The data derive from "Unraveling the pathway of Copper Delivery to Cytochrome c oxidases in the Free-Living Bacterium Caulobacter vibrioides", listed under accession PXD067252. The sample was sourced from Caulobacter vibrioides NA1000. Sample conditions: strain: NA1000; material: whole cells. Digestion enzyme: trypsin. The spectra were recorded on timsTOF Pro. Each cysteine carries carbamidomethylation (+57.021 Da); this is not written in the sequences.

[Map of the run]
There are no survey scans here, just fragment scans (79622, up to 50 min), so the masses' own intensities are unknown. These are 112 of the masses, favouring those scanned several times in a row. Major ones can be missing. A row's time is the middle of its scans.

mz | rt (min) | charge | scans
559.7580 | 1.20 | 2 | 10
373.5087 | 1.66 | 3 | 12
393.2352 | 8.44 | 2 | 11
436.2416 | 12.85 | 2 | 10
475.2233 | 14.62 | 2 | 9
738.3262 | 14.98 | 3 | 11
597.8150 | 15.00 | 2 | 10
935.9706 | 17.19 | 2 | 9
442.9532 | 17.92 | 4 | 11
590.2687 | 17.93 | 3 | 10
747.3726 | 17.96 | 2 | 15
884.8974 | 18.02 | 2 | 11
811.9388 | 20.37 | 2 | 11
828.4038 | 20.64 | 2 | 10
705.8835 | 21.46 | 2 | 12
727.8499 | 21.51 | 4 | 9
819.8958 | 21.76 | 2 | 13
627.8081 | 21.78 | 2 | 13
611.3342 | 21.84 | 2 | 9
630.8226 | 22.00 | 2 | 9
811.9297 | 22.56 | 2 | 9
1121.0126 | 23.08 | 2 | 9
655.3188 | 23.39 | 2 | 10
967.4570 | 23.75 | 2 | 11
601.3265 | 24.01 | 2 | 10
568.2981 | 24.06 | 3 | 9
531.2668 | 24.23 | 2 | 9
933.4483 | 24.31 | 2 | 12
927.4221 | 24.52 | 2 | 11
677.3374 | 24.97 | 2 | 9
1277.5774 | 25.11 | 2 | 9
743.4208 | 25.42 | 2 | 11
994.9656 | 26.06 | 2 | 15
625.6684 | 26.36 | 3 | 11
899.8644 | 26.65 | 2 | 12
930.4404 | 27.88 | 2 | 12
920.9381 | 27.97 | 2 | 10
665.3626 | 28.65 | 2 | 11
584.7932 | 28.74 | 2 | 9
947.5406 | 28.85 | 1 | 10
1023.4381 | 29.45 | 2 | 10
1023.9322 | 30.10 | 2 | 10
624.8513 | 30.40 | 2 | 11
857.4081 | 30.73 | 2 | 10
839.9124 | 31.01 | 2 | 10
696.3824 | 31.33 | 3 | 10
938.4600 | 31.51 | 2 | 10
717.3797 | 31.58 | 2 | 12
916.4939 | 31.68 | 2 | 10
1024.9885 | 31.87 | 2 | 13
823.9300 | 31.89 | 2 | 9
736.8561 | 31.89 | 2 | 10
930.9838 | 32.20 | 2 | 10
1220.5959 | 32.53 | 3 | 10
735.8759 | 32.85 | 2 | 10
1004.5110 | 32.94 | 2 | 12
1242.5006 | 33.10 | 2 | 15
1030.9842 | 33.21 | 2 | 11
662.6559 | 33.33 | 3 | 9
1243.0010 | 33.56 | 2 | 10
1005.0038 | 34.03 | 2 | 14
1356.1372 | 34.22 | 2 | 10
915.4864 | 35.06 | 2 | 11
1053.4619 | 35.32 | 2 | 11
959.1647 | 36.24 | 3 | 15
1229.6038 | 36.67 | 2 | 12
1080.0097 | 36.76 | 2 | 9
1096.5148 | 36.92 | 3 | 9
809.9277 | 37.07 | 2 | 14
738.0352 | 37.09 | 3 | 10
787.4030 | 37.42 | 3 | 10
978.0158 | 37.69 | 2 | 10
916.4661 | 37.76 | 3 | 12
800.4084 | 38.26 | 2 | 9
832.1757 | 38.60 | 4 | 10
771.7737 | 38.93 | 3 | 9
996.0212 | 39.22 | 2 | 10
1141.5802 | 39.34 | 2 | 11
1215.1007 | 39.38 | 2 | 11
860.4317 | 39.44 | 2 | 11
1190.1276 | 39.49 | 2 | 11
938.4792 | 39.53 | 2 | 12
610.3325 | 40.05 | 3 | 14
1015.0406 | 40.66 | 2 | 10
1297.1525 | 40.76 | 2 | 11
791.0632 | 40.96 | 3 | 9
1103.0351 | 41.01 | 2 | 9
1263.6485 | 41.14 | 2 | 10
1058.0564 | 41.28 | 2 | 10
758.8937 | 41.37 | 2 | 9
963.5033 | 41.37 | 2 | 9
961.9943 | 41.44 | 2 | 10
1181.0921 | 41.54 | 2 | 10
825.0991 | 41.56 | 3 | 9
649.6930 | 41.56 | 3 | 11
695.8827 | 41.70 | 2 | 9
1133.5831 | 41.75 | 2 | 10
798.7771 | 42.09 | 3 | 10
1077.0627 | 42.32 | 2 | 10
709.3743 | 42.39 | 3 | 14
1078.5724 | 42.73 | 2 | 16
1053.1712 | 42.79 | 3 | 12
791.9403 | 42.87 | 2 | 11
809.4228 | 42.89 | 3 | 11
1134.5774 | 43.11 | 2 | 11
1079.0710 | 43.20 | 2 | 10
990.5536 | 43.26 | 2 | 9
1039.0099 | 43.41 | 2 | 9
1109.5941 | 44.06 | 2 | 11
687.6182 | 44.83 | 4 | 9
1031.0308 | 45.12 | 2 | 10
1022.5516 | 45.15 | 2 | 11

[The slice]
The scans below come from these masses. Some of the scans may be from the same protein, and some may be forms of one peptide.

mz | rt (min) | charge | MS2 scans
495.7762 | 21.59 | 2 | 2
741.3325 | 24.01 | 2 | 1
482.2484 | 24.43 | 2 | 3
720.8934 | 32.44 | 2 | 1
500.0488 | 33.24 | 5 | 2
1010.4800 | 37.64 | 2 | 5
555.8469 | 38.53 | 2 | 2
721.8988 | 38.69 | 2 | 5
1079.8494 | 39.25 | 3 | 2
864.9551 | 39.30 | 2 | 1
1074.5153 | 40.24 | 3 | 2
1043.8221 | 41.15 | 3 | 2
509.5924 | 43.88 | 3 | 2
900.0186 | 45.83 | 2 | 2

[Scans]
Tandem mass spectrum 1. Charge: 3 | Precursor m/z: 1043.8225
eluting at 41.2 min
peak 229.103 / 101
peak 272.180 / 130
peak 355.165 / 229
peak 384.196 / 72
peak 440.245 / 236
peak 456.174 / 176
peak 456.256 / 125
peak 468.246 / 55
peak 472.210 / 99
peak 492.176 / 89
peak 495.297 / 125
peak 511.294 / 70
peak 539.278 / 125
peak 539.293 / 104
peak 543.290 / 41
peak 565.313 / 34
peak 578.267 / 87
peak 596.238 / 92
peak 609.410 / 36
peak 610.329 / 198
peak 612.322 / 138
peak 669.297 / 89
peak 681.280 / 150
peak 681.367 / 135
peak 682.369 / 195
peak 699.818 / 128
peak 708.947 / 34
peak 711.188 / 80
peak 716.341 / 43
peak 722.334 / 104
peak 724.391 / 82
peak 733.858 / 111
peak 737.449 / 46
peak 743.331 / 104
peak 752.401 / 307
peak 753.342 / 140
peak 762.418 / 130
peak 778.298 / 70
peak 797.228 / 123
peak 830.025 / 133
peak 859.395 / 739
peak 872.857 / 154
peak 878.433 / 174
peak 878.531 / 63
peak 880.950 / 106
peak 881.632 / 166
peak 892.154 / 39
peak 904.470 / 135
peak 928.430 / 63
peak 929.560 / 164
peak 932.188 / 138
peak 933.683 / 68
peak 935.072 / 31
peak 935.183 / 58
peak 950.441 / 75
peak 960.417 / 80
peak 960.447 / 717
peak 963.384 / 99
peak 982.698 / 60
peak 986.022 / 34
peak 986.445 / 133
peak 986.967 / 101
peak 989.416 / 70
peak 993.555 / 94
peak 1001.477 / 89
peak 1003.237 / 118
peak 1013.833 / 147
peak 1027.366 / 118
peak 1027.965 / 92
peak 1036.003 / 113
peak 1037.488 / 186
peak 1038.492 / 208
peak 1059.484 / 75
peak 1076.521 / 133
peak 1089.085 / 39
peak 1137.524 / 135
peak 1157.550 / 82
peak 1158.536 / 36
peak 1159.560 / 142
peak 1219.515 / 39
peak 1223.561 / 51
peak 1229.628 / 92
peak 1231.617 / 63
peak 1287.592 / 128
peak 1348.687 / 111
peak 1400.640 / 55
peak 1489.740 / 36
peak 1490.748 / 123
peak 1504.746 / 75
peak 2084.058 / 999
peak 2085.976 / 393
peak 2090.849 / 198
Candidate peptides: {"DAPALAAAACSASPMWAANAATVTPSADAADGR": "probable, 90%"}
From: N-succinylarginine dihydrolase 2 (astB2, Q9A7W1)
Annotated peaks: y9+ (859.395) | y10+ (960.447) | b9+ (752.401) | b4+ (355.165) | b7+ (610.329) | b8+ (681.367) | y27-NH3++ (1287.592) | int(PALAAA) (495.297) | b6+ (539.278) | y20++ (986.967) | y5-NH3+ (472.210) | b13+ (1157.550) | a6+ (511.294) | y13+ (1231.617) | b5+ (468.246)

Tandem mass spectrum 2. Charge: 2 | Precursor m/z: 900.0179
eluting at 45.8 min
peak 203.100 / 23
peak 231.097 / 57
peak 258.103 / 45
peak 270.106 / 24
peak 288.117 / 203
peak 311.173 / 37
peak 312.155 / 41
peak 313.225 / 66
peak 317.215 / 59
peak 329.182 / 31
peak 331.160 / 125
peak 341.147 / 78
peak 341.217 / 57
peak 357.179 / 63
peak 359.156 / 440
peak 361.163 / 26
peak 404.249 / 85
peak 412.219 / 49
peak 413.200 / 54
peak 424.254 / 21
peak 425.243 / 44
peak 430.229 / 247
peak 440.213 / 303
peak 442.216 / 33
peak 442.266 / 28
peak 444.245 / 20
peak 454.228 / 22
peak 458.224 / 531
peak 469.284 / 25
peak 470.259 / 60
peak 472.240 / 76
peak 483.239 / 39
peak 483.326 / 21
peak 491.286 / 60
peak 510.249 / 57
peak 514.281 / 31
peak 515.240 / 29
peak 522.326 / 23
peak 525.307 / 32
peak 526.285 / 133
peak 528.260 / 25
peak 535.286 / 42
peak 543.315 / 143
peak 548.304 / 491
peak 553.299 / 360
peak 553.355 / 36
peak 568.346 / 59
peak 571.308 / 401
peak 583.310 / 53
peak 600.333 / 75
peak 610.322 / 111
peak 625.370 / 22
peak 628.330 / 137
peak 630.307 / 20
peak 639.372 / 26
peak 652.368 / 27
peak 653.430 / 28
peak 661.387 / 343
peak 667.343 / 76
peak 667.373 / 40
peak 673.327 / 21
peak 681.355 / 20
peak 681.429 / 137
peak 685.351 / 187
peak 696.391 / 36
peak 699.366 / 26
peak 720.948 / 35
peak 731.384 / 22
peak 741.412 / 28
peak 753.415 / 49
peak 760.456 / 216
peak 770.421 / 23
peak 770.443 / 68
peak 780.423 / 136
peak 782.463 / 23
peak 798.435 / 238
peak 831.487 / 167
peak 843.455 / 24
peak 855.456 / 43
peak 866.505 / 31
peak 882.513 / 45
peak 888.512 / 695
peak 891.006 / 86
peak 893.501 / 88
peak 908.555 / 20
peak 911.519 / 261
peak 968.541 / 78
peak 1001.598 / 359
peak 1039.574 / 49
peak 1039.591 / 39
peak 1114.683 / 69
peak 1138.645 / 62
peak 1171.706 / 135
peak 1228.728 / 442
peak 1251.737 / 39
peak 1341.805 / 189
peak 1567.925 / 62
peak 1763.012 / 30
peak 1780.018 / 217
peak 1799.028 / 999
Candidate peptides: {"TEGAVLGGLLGAVIGSSIGK": "confident, 99%"}
From: 17 kDa surface antigen (CCNA_01386, A0A0H3C987)
Annotated peaks: parent+ (1799.028) | y10+ (888.512) | b5+ (458.224) | y6+ (548.304) | y14+ (1228.728) | b4+ (359.156) | b6+ (571.308) | b6-H2O+ (553.299) | y11+ (1001.598) | y7+ (661.387) | b5-H2O+ (440.213) | b10+ (911.519) | a5+ (430.229) | b9+ (798.435) | y8+ (760.456) | b3+ (288.117) | y15+ (1341.805) | b8+ (685.351) | y9+ (831.487) | a6+ (543.315) | b7+ (628.330) | b9-H2O+ (780.423) | y13+ (1171.706) | a4+ (331.160) | b7-H2O+ (610.322) | b10-H2O+ (893.501) | parent-H2O++ (891.006) | y4+ (404.249) | b4-H2O+ (341.147) | b11+ (968.541) | b8-H2O+ (667.343) | a7+ (600.333) | y12+ (1114.683) | a9+ (770.443) | int(EGAV) (357.179) | b13+ (1138.645) | y5+ (491.286) | y3+ (317.215) | int(GAVL) (341.217) | b2+ (231.097) | b12+ (1039.574) | b14+ (1251.737) | y16++ (720.948) | b3-H2O+ (270.106) | a2+ (203.100)

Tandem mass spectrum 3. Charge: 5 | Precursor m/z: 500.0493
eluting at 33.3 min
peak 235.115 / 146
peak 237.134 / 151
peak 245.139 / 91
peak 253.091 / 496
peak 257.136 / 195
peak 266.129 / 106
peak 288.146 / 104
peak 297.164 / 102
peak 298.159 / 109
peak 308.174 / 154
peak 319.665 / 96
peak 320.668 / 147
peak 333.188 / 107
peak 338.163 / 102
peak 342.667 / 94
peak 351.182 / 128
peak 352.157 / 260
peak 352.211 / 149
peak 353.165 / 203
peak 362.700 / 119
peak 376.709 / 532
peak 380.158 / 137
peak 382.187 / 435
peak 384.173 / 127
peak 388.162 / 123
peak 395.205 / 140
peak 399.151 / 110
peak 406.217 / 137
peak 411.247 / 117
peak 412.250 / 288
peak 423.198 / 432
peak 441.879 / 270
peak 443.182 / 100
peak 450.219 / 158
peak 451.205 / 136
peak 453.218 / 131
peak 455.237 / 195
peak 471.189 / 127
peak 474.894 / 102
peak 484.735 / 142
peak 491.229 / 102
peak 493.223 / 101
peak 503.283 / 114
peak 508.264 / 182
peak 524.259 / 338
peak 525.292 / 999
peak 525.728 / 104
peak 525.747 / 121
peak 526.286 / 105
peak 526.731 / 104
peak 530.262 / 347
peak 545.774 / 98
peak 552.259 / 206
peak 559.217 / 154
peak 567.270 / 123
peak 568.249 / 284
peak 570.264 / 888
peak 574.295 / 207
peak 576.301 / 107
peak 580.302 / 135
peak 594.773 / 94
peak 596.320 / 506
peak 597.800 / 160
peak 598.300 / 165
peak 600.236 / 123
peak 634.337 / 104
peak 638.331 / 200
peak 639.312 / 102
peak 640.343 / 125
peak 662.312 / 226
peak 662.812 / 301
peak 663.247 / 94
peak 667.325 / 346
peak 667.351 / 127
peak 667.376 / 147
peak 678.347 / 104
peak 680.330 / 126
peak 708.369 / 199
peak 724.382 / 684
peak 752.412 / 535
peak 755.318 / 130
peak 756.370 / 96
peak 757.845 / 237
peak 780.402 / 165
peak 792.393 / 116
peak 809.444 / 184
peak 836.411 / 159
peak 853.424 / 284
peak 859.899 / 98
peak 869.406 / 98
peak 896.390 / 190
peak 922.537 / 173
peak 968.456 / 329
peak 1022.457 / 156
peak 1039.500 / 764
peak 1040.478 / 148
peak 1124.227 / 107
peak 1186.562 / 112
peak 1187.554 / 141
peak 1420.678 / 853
Candidate peptides: {"FAVHDPLPAQPHFADEGAANHVR": "confident, 99%"}
From: N-succinylarginine dihydrolase 2 (astB2, Q9A7W1)
Annotated peaks: y4+ (525.292) | b5+ (570.264) | y13+ (1420.678) | y10+ (1039.500) | y7+ (724.382) | a7+ (752.412) | y5+ (596.320) | int(PHF) (382.187) | int(AVHD) (423.198) | b10-NH3++ (530.262) | b6+ (667.325) | y9+ (968.456) | y12++ isotope (662.812) | int(PHFAD) (568.249) | y8+ (853.424) | y12+++ (441.879) | y12++ (662.312) | b5-H2O+ (552.259) | b4+ (455.237) | y4-NH3+ (508.264) | b7+ (780.402) | y8-NH3+ (836.411) | y10-NH3+ (1022.457) | int(AVH) (308.174) | y6+ (667.376) | y9++ (484.735) | y7++ (362.700) | y3+ (411.247) | y11+ (1186.562) | b14-NH3++ (756.370)

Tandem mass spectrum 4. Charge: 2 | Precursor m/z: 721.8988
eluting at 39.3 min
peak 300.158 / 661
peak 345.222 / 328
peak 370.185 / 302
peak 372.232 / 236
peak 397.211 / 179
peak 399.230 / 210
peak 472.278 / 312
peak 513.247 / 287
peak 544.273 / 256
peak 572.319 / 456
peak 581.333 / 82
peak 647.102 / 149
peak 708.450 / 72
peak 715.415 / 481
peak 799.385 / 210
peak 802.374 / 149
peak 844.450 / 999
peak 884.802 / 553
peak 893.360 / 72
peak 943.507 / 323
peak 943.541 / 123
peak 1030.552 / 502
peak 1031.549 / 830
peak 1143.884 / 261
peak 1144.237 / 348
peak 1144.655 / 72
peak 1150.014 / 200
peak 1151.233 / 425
Candidate peptides: {"IADISVEEAVAAVR": "probable, 90%"}
From: ADP-heptose:LPS heptosyltransferase (CCNA_03416, A0A0H3CD77)
Annotated peaks: y8+ (844.450) | b3+ (300.158) | y10+ (1030.552) | y7+ (715.415) | y11++ (572.319) | y3+ (345.222) | y9+ (943.507) | y4-NH3+ (399.230) | b6-H2O+ (581.333)

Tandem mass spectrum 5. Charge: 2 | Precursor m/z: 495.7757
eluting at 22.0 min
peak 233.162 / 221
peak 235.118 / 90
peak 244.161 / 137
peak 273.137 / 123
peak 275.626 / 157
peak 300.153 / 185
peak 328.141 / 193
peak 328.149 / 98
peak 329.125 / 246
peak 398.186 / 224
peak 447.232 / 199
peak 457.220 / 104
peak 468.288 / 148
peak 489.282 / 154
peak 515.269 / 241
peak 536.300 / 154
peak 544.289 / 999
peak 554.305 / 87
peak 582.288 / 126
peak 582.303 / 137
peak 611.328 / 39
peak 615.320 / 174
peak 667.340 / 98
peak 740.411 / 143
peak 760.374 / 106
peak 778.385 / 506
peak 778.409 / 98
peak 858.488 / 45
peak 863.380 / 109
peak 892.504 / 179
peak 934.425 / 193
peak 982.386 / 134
Candidate peptides: {"VLYAPHYK": "confident, 99%"}
From: ADP-heptose:LPS heptosyltransferase (CCNA_03416, A0A0H3CD77)
Annotated peaks: y4+ (544.289) | y6+ (778.385) | y3+ (447.232) | y5+ (615.320)

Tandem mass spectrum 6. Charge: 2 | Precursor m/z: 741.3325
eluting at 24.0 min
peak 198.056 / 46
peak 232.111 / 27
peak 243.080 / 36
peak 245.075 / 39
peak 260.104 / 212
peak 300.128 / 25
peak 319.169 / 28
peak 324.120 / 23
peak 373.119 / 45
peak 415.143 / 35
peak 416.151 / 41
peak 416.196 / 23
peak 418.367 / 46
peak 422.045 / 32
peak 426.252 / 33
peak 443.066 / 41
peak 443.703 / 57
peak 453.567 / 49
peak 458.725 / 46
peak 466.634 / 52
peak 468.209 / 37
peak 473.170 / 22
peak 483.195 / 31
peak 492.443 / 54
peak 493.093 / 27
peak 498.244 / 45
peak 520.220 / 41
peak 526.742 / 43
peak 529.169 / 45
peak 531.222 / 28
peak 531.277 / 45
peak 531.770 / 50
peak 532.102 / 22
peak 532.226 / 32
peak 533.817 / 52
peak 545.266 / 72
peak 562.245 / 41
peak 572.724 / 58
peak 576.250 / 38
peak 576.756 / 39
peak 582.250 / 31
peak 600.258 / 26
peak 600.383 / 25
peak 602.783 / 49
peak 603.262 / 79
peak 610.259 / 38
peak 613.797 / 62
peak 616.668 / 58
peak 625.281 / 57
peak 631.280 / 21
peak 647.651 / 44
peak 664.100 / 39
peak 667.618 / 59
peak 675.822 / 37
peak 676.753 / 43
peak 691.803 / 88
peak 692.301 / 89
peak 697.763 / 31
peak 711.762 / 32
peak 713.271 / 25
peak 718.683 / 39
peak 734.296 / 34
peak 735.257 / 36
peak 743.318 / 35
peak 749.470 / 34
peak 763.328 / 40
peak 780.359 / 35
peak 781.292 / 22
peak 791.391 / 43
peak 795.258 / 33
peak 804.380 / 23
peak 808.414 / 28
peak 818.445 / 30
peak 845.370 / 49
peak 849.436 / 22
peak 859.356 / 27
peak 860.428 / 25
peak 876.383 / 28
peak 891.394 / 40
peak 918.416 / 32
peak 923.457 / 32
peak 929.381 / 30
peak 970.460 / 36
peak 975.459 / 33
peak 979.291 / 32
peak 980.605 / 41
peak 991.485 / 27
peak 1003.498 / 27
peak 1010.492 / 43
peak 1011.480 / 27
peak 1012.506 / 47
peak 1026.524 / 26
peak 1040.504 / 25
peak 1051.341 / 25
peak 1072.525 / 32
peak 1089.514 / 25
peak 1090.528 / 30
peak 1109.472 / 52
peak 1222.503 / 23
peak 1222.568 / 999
Candidate peptides: {"VCPDSN[Deamidated]GKYQVVD": "probable, 95%"}
From: 17 kDa surface antigen (CCNA_01386, A0A0H3C987)
Annotated peaks: y11+ (1222.568) | b2+ (260.104) | y12++ isotope (692.301) | y12++ (691.803) | y11-NH3++ (603.262) | b11++ (625.281) | y11-H2O++ (602.783) | int(CPD) (373.119) | y7-NH3+ (791.391) | y9+ (1010.492) | y8+ (923.457) | y7+ (808.414) | a2+ (232.111) | b8+ (859.356)

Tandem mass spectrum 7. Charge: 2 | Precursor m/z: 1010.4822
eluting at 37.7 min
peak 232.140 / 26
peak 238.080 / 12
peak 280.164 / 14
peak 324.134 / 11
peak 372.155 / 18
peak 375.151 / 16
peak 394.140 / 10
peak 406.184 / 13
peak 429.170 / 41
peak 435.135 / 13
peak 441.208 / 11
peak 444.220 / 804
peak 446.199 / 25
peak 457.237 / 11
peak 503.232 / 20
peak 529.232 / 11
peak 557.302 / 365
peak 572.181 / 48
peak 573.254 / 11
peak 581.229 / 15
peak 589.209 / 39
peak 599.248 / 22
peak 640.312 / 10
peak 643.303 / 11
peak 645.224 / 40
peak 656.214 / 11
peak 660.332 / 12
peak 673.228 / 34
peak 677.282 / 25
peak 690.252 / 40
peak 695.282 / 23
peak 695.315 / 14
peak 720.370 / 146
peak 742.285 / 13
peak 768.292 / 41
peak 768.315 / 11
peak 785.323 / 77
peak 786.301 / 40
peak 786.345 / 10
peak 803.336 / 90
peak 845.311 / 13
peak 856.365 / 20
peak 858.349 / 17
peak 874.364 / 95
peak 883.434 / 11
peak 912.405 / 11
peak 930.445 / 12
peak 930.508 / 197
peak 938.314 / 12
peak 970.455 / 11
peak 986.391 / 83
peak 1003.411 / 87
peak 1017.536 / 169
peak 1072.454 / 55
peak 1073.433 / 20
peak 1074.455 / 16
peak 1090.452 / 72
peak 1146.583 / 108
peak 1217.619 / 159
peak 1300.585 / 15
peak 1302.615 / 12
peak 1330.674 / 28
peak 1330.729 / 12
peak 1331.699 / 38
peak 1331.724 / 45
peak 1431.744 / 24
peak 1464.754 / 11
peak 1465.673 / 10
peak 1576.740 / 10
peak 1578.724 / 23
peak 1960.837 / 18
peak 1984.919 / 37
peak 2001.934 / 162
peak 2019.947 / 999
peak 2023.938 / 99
Candidate peptides: {"ADANGCTLAESPIYLPDGR": "confident, 99%"}
From: 17 kDa surface antigen (CCNA_01386, A0A0H3C987)
Annotated peaks: parent+ (2019.947) | y4+ (444.220) | y5+ (557.302) | y8+ (930.508) | y9+ (1017.536) | y11+ (1217.619) | y6+ (720.370) | y10+ (1146.583) | b9+ (874.364) | b8+ (803.336) | b10+ (1003.411) | b10-NH3+ (986.391) | b8-H2O+ (785.323) | b11+ (1090.452) | b11-H2O+ (1072.454) | b6-NH3+ (572.181) | b5+ (429.170) | b7+ (690.252) | b8-NH3+ (786.301) | b6+ (589.209) | b7-NH3+ (673.228) | y12+ (1330.674) | y2+ (232.140) | y13+ (1431.744) | b9-H2O+ (856.365) | b11-NH3+ (1073.433) | b4+ (372.155) | b13+ (1300.585) | b15+ (1576.740)

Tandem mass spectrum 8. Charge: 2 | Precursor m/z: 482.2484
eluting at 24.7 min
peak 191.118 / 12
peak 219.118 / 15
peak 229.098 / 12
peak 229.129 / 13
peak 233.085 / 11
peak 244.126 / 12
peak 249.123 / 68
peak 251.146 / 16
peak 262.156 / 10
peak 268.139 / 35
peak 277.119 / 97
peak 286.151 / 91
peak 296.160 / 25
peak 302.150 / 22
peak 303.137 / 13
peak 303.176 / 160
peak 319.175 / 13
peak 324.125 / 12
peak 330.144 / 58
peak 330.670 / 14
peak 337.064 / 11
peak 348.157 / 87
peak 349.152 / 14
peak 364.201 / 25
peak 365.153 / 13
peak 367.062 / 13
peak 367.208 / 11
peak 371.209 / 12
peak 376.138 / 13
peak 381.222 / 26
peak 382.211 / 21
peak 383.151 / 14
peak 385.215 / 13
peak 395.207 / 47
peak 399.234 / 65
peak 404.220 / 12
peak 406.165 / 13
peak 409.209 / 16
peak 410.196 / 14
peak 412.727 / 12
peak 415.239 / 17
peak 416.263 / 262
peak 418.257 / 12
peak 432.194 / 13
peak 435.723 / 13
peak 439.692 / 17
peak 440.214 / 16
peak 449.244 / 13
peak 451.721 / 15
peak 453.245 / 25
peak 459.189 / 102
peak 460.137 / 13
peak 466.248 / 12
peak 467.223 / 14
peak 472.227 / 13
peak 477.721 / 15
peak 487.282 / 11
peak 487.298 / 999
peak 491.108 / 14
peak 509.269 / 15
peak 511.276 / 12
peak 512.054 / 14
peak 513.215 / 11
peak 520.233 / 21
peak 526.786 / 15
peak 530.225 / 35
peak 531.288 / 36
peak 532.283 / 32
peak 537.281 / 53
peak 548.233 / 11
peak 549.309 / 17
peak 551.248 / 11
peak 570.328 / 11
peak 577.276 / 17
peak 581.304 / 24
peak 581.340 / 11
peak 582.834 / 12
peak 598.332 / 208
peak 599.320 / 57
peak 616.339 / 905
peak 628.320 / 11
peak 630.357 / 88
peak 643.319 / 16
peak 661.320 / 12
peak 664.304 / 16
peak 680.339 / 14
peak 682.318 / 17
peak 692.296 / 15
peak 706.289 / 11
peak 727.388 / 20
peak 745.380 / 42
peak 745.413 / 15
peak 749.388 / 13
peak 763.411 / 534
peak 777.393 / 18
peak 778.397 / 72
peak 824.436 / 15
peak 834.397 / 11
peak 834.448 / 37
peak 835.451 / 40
Candidate peptides: {"EAFEAIQR": "confident, 99%"}
From: N-succinylarginine dihydrolase 2 (astB2, Q9A7W1)
Annotated peaks: y4+ (487.298) | y5+ (616.339) | y6+ (763.411) | y3+ (416.263) | y5-H2O+ (598.332) | y2+ (303.176) | b4-H2O+ (459.189) | int(FE) (277.119) | y2-NH3+ (286.151) | b3+ (348.157) | int(FE-CO) (249.123) | y3-NH3+ (399.234) | b3-H2O+ (330.144) | y5-NH3+ (599.320) | y7+ isotope (835.451) | y7+ (834.448) | b5-H2O+ (530.225) | y6++ (382.211) | y7-NH3++ (409.209) | b6-H2O+ (643.319) | y6-H2O+ (745.413) | b6+ (661.320) | b5+ (548.233)

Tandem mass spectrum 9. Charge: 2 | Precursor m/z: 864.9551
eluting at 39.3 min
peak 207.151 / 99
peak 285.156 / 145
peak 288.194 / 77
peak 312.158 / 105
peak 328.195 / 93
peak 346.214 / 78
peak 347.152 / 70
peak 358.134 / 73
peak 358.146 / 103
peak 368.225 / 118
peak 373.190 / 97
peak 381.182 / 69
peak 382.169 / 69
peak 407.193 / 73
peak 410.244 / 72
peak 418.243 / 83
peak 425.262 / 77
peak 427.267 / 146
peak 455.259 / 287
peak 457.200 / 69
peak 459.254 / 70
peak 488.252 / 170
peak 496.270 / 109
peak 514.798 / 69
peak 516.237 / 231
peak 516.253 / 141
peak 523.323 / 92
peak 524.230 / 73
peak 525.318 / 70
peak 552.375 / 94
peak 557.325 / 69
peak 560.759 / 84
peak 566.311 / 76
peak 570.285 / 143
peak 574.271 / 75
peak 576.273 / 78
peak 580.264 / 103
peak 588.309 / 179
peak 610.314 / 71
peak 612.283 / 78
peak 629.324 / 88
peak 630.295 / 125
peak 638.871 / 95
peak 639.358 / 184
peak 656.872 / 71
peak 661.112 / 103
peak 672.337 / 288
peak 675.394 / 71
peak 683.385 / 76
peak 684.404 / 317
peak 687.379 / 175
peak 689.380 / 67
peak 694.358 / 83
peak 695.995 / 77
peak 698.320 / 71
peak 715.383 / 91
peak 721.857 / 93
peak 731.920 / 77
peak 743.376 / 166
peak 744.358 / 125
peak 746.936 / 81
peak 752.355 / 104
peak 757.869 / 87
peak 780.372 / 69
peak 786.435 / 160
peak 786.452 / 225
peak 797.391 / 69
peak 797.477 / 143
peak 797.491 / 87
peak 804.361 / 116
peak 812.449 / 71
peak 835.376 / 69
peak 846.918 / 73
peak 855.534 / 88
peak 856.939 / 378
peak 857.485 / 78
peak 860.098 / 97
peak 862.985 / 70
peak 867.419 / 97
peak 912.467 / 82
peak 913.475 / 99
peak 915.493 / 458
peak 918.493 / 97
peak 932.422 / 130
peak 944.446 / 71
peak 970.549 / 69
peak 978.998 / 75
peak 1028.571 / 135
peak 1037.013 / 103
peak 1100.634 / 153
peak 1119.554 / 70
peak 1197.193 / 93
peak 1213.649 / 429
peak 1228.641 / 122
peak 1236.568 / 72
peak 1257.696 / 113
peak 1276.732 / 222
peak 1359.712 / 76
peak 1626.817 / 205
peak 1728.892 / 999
Candidate peptides: {"AMVAAGESSGALPAILDR": "probable, 90%"}
From: General secretion pathway protein F (pulF, A0A0H3C5C1)
Annotated peaks: parent+ (1728.892) | y6+ (684.404) | b11+ (932.422) | b7+ (630.295) | y12+ (1228.641) | b9+ (804.361) | b4+ (373.190) | y7+ (797.491) | b7-H2O+ (612.283)

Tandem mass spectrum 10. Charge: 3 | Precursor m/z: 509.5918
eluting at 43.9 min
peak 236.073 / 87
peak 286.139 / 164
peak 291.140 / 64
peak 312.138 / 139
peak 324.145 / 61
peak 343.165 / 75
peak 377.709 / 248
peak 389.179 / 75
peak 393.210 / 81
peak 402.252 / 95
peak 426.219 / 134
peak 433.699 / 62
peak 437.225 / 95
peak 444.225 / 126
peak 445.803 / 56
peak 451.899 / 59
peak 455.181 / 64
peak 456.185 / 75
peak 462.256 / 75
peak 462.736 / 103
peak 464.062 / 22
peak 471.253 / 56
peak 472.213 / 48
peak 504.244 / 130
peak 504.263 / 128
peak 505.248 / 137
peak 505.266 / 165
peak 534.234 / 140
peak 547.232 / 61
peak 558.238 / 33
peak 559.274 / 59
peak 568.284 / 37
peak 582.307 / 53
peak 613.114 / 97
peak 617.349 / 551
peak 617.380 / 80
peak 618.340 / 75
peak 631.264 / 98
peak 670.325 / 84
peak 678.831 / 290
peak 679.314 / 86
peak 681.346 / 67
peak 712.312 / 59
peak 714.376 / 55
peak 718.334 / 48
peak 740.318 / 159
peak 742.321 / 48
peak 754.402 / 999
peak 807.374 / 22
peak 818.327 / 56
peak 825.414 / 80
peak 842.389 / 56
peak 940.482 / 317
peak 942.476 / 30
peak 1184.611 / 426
Candidate peptides: {"GIGDLMWHLPTMR": "confident, 99%"}
From: ADP-heptose:LPS heptosyltransferase (CCNA_03416, A0A0H3CD77)
Annotated peaks: y6+ (754.402) | y5+ (617.349) | y9+ (1184.611) | y7+ (940.482) | y11++ (678.831) | y6++ (377.709) | int(IGD) (286.139) | y4+ (504.263) | y11-NH3++ (670.325) | b4+ (343.165) | int(WH) (324.145)

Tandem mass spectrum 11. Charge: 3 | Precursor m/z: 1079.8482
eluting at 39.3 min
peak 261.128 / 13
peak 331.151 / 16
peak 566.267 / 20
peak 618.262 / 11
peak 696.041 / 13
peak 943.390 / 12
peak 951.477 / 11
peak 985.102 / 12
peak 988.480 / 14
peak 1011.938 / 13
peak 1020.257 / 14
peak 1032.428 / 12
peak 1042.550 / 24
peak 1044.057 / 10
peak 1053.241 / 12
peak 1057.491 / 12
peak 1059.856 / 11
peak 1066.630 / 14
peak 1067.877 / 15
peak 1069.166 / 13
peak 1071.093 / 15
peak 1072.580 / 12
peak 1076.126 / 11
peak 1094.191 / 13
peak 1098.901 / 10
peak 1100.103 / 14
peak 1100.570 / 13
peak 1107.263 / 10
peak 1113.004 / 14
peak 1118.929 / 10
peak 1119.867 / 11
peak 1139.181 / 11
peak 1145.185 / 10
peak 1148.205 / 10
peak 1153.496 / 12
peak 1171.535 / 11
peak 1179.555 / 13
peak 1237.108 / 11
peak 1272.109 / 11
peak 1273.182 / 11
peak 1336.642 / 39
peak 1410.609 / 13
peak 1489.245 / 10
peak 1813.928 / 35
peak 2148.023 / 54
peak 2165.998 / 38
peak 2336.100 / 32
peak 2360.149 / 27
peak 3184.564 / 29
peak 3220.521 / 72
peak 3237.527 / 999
Candidate peptides: {"M[Oxidation]ISAFEANCDGLVGPTHSYVGLSPGNLASTR": "possible, 60%"}
From: N-succinylarginine dihydrolase 2 (astB2, Q9A7W1), if the peptide is right
Annotated peaks: y26++ (1336.642) | b20+ (2165.998) | y18+ (1813.928) | b22+ (2336.100) | b5+ (566.267) | b2+ (261.128) | y11+ (1072.580) | y25++ (1272.109)

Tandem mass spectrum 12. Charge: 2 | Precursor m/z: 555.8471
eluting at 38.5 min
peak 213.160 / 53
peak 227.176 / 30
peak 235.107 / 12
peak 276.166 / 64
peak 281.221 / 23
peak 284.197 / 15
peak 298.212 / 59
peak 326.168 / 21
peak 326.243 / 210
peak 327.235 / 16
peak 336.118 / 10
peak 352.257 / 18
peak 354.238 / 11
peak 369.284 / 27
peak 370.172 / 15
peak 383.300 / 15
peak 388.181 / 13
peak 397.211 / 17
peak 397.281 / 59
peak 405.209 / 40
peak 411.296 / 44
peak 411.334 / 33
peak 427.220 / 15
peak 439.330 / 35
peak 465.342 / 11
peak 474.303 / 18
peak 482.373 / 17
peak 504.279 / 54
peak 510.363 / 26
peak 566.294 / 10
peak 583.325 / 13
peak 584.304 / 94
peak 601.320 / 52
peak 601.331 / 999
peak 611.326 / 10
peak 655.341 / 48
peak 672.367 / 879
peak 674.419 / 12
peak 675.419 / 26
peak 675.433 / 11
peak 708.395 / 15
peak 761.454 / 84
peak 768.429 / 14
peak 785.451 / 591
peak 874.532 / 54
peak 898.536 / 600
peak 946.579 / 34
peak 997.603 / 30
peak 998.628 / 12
Candidate peptides: {"LVLLAPVETR": "confident, 99%"}
From: N-succinylarginine dihydrolase 2 (astB2, Q9A7W1)
Annotated peaks: y5+ (601.331) | y6+ (672.367) | y8+ (898.536) | y7+ (785.451) | b3+ (326.243) | y5-NH3+ (584.304) | y2+ (276.166) | int(LLA) (298.212) | int(VLLA) (397.281) | y4+ (504.279) | b2+ (213.160) | y6-NH3+ (655.341) | y3+ (405.209) | b4+ (439.330) | a4+ (411.334) | y9+ (997.603) | int(LL) (227.176) | b5+ (510.363) | a5+ (482.373) | int(APVE) (397.211) | int(PVET) (427.220) | y7-NH3+ (768.429) | y3-NH3+ (388.181) | y5-H2O+ (583.325)

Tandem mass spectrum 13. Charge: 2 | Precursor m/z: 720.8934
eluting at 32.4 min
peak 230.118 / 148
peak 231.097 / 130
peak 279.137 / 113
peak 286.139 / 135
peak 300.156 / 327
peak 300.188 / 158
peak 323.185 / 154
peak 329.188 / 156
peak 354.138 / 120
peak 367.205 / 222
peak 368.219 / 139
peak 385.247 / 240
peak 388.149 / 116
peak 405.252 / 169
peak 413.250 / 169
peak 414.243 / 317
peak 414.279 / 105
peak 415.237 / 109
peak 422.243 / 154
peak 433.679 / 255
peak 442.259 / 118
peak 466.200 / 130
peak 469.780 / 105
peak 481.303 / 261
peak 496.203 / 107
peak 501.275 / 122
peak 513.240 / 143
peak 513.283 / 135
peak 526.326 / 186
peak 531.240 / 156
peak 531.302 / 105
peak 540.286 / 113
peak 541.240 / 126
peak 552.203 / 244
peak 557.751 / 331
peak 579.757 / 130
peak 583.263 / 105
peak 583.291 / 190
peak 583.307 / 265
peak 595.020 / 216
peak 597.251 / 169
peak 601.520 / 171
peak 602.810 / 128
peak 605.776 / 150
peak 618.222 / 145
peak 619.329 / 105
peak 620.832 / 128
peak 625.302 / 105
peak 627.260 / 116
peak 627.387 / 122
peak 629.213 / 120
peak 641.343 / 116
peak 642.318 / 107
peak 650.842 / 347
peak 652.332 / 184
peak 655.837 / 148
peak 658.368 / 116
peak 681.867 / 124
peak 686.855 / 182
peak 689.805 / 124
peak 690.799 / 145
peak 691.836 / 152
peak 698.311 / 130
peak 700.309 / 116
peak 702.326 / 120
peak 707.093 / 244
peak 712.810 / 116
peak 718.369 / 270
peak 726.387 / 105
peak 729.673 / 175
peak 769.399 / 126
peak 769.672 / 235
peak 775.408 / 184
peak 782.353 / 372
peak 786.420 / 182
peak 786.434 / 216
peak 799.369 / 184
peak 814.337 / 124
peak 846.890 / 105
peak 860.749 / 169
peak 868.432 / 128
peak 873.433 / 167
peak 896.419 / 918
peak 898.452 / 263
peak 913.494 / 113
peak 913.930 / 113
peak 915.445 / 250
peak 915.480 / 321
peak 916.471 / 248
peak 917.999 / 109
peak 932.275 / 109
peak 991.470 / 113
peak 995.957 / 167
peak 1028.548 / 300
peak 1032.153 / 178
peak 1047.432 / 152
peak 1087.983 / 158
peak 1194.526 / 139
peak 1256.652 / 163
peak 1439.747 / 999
Candidate peptides: {"LADLLEQQQQVR": "probable, 90%"}
From: General secretion pathway protein F (pulF, A0A0H3C5C1)
Annotated peaks: b3+ (300.156) | y7+ (915.480) | y8+ (1028.548) | y7-NH3+ (898.452) | b5+ (526.326) | y6+ (786.420) | y10+ (1256.652) | y11-NH3++ (655.837) | y4-NH3+ (513.283) | y6-NH3+ (769.399) | y5-NH3+ (641.343) | y5+ (658.368)

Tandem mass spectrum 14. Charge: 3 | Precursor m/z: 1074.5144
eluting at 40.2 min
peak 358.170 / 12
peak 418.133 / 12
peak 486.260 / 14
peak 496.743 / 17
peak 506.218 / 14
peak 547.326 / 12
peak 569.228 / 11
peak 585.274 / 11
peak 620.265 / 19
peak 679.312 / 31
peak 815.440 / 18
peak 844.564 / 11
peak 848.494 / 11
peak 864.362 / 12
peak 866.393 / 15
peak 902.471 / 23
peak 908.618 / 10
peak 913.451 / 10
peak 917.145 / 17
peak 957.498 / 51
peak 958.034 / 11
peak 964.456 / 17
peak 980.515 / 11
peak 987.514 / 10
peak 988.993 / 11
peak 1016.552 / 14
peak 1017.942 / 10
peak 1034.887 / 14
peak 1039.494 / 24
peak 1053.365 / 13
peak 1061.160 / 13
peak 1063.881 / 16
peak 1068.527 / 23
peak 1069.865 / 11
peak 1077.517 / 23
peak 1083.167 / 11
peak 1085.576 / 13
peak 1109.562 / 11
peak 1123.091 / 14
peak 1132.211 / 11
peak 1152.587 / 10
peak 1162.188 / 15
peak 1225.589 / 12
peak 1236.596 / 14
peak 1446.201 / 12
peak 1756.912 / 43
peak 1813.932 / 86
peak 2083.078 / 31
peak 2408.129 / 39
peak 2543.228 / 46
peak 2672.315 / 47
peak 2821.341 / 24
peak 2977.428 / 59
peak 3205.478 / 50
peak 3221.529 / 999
Candidate peptides: {"MISAFEANCDGLVGPTHSYVGLSPGNLASTR": "probable, 90%"}
From: N-succinylarginine dihydrolase 2 (astB2, Q9A7W1)
Annotated peaks: parent+ (3221.529) | y18+ (1813.932) | y29+ (2977.428) | y26+ (2672.315) | y25+ (2543.228) | y17+ (1756.912) | y21+ (2083.078) | b6+ (679.312) | y9+ (902.471) | parent-H2O+++ (1068.527) | y8+ (815.440) | y24++ (1236.596) | y5+ (547.326)

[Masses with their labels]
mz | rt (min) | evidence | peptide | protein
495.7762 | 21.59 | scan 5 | VLYAPHYK | ADP-heptose:LPS heptosyltransferase (A0A0H3CD77)
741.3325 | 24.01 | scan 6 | VCPDSN[Deamidated]GKYQVVD | 17 kDa surface antigen (A0A0H3C987)
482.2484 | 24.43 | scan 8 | EAFEAIQR | astB2
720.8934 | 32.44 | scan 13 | LADLLEQQQQVR | pulF
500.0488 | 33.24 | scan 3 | FAVHDPLPAQPHFADEGAANHVR | astB2
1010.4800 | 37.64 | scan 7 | ADANGCTLAESPIYLPDGR | 17 kDa surface antigen (A0A0H3C987)
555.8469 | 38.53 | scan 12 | LVLLAPVETR | astB2
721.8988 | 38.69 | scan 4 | IADISVEEAVAAVR | ADP-heptose:LPS heptosyltransferase (A0A0H3CD77)
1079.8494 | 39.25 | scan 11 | M[Oxidation]ISAFEANCDGLVGPTHSYVGLSPGNLASTR (uncertain) | astB2, if the peptide is right
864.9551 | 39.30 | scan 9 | AMVAAGESSGALPAILDR | pulF
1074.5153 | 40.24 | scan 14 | MISAFEANCDGLVGPTHSYVGLSPGNLASTR | astB2
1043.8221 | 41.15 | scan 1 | DAPALAAAACSASPMWAANAATVTPSADAADGR | astB2
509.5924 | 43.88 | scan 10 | GIGDLMWHLPTMR | ADP-heptose:LPS heptosyltransferase (A0A0H3CD77)
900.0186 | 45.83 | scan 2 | TEGAVLGGLLGAVIGSSIGK | 17 kDa surface antigen (A0A0H3C987)

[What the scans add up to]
- Scans 1, 3, 8, 12 and 14: 5 peptides of N-succinylarginine dihydrolase 2 (astB2, Q9A7W1). These scans cover residues 1-31, 93-125, 160-182, 216-223 and 319-328 of its 446 residues. Scan 11 may belong here too.
- Scans 2, 6 and 7: 3 peptides of 17 kDa surface antigen (CCNA_01386, A0A0H3C987). These scans cover residues 90-109, 175-193 and 201-213 of its 213 residues.
- Scans 4, 5 and 10: 3 peptides of ADP-heptose:LPS heptosyltransferase (CCNA_03416, A0A0H3CD77). These scans cover residues 18-30, 64-71 and 307-320 of its 333 residues.
- Scans 9 and 13: 2 peptides of General secretion pathway protein F (pulF, A0A0H3C5C1). These scans cover residues 132-161 of its 403 residues.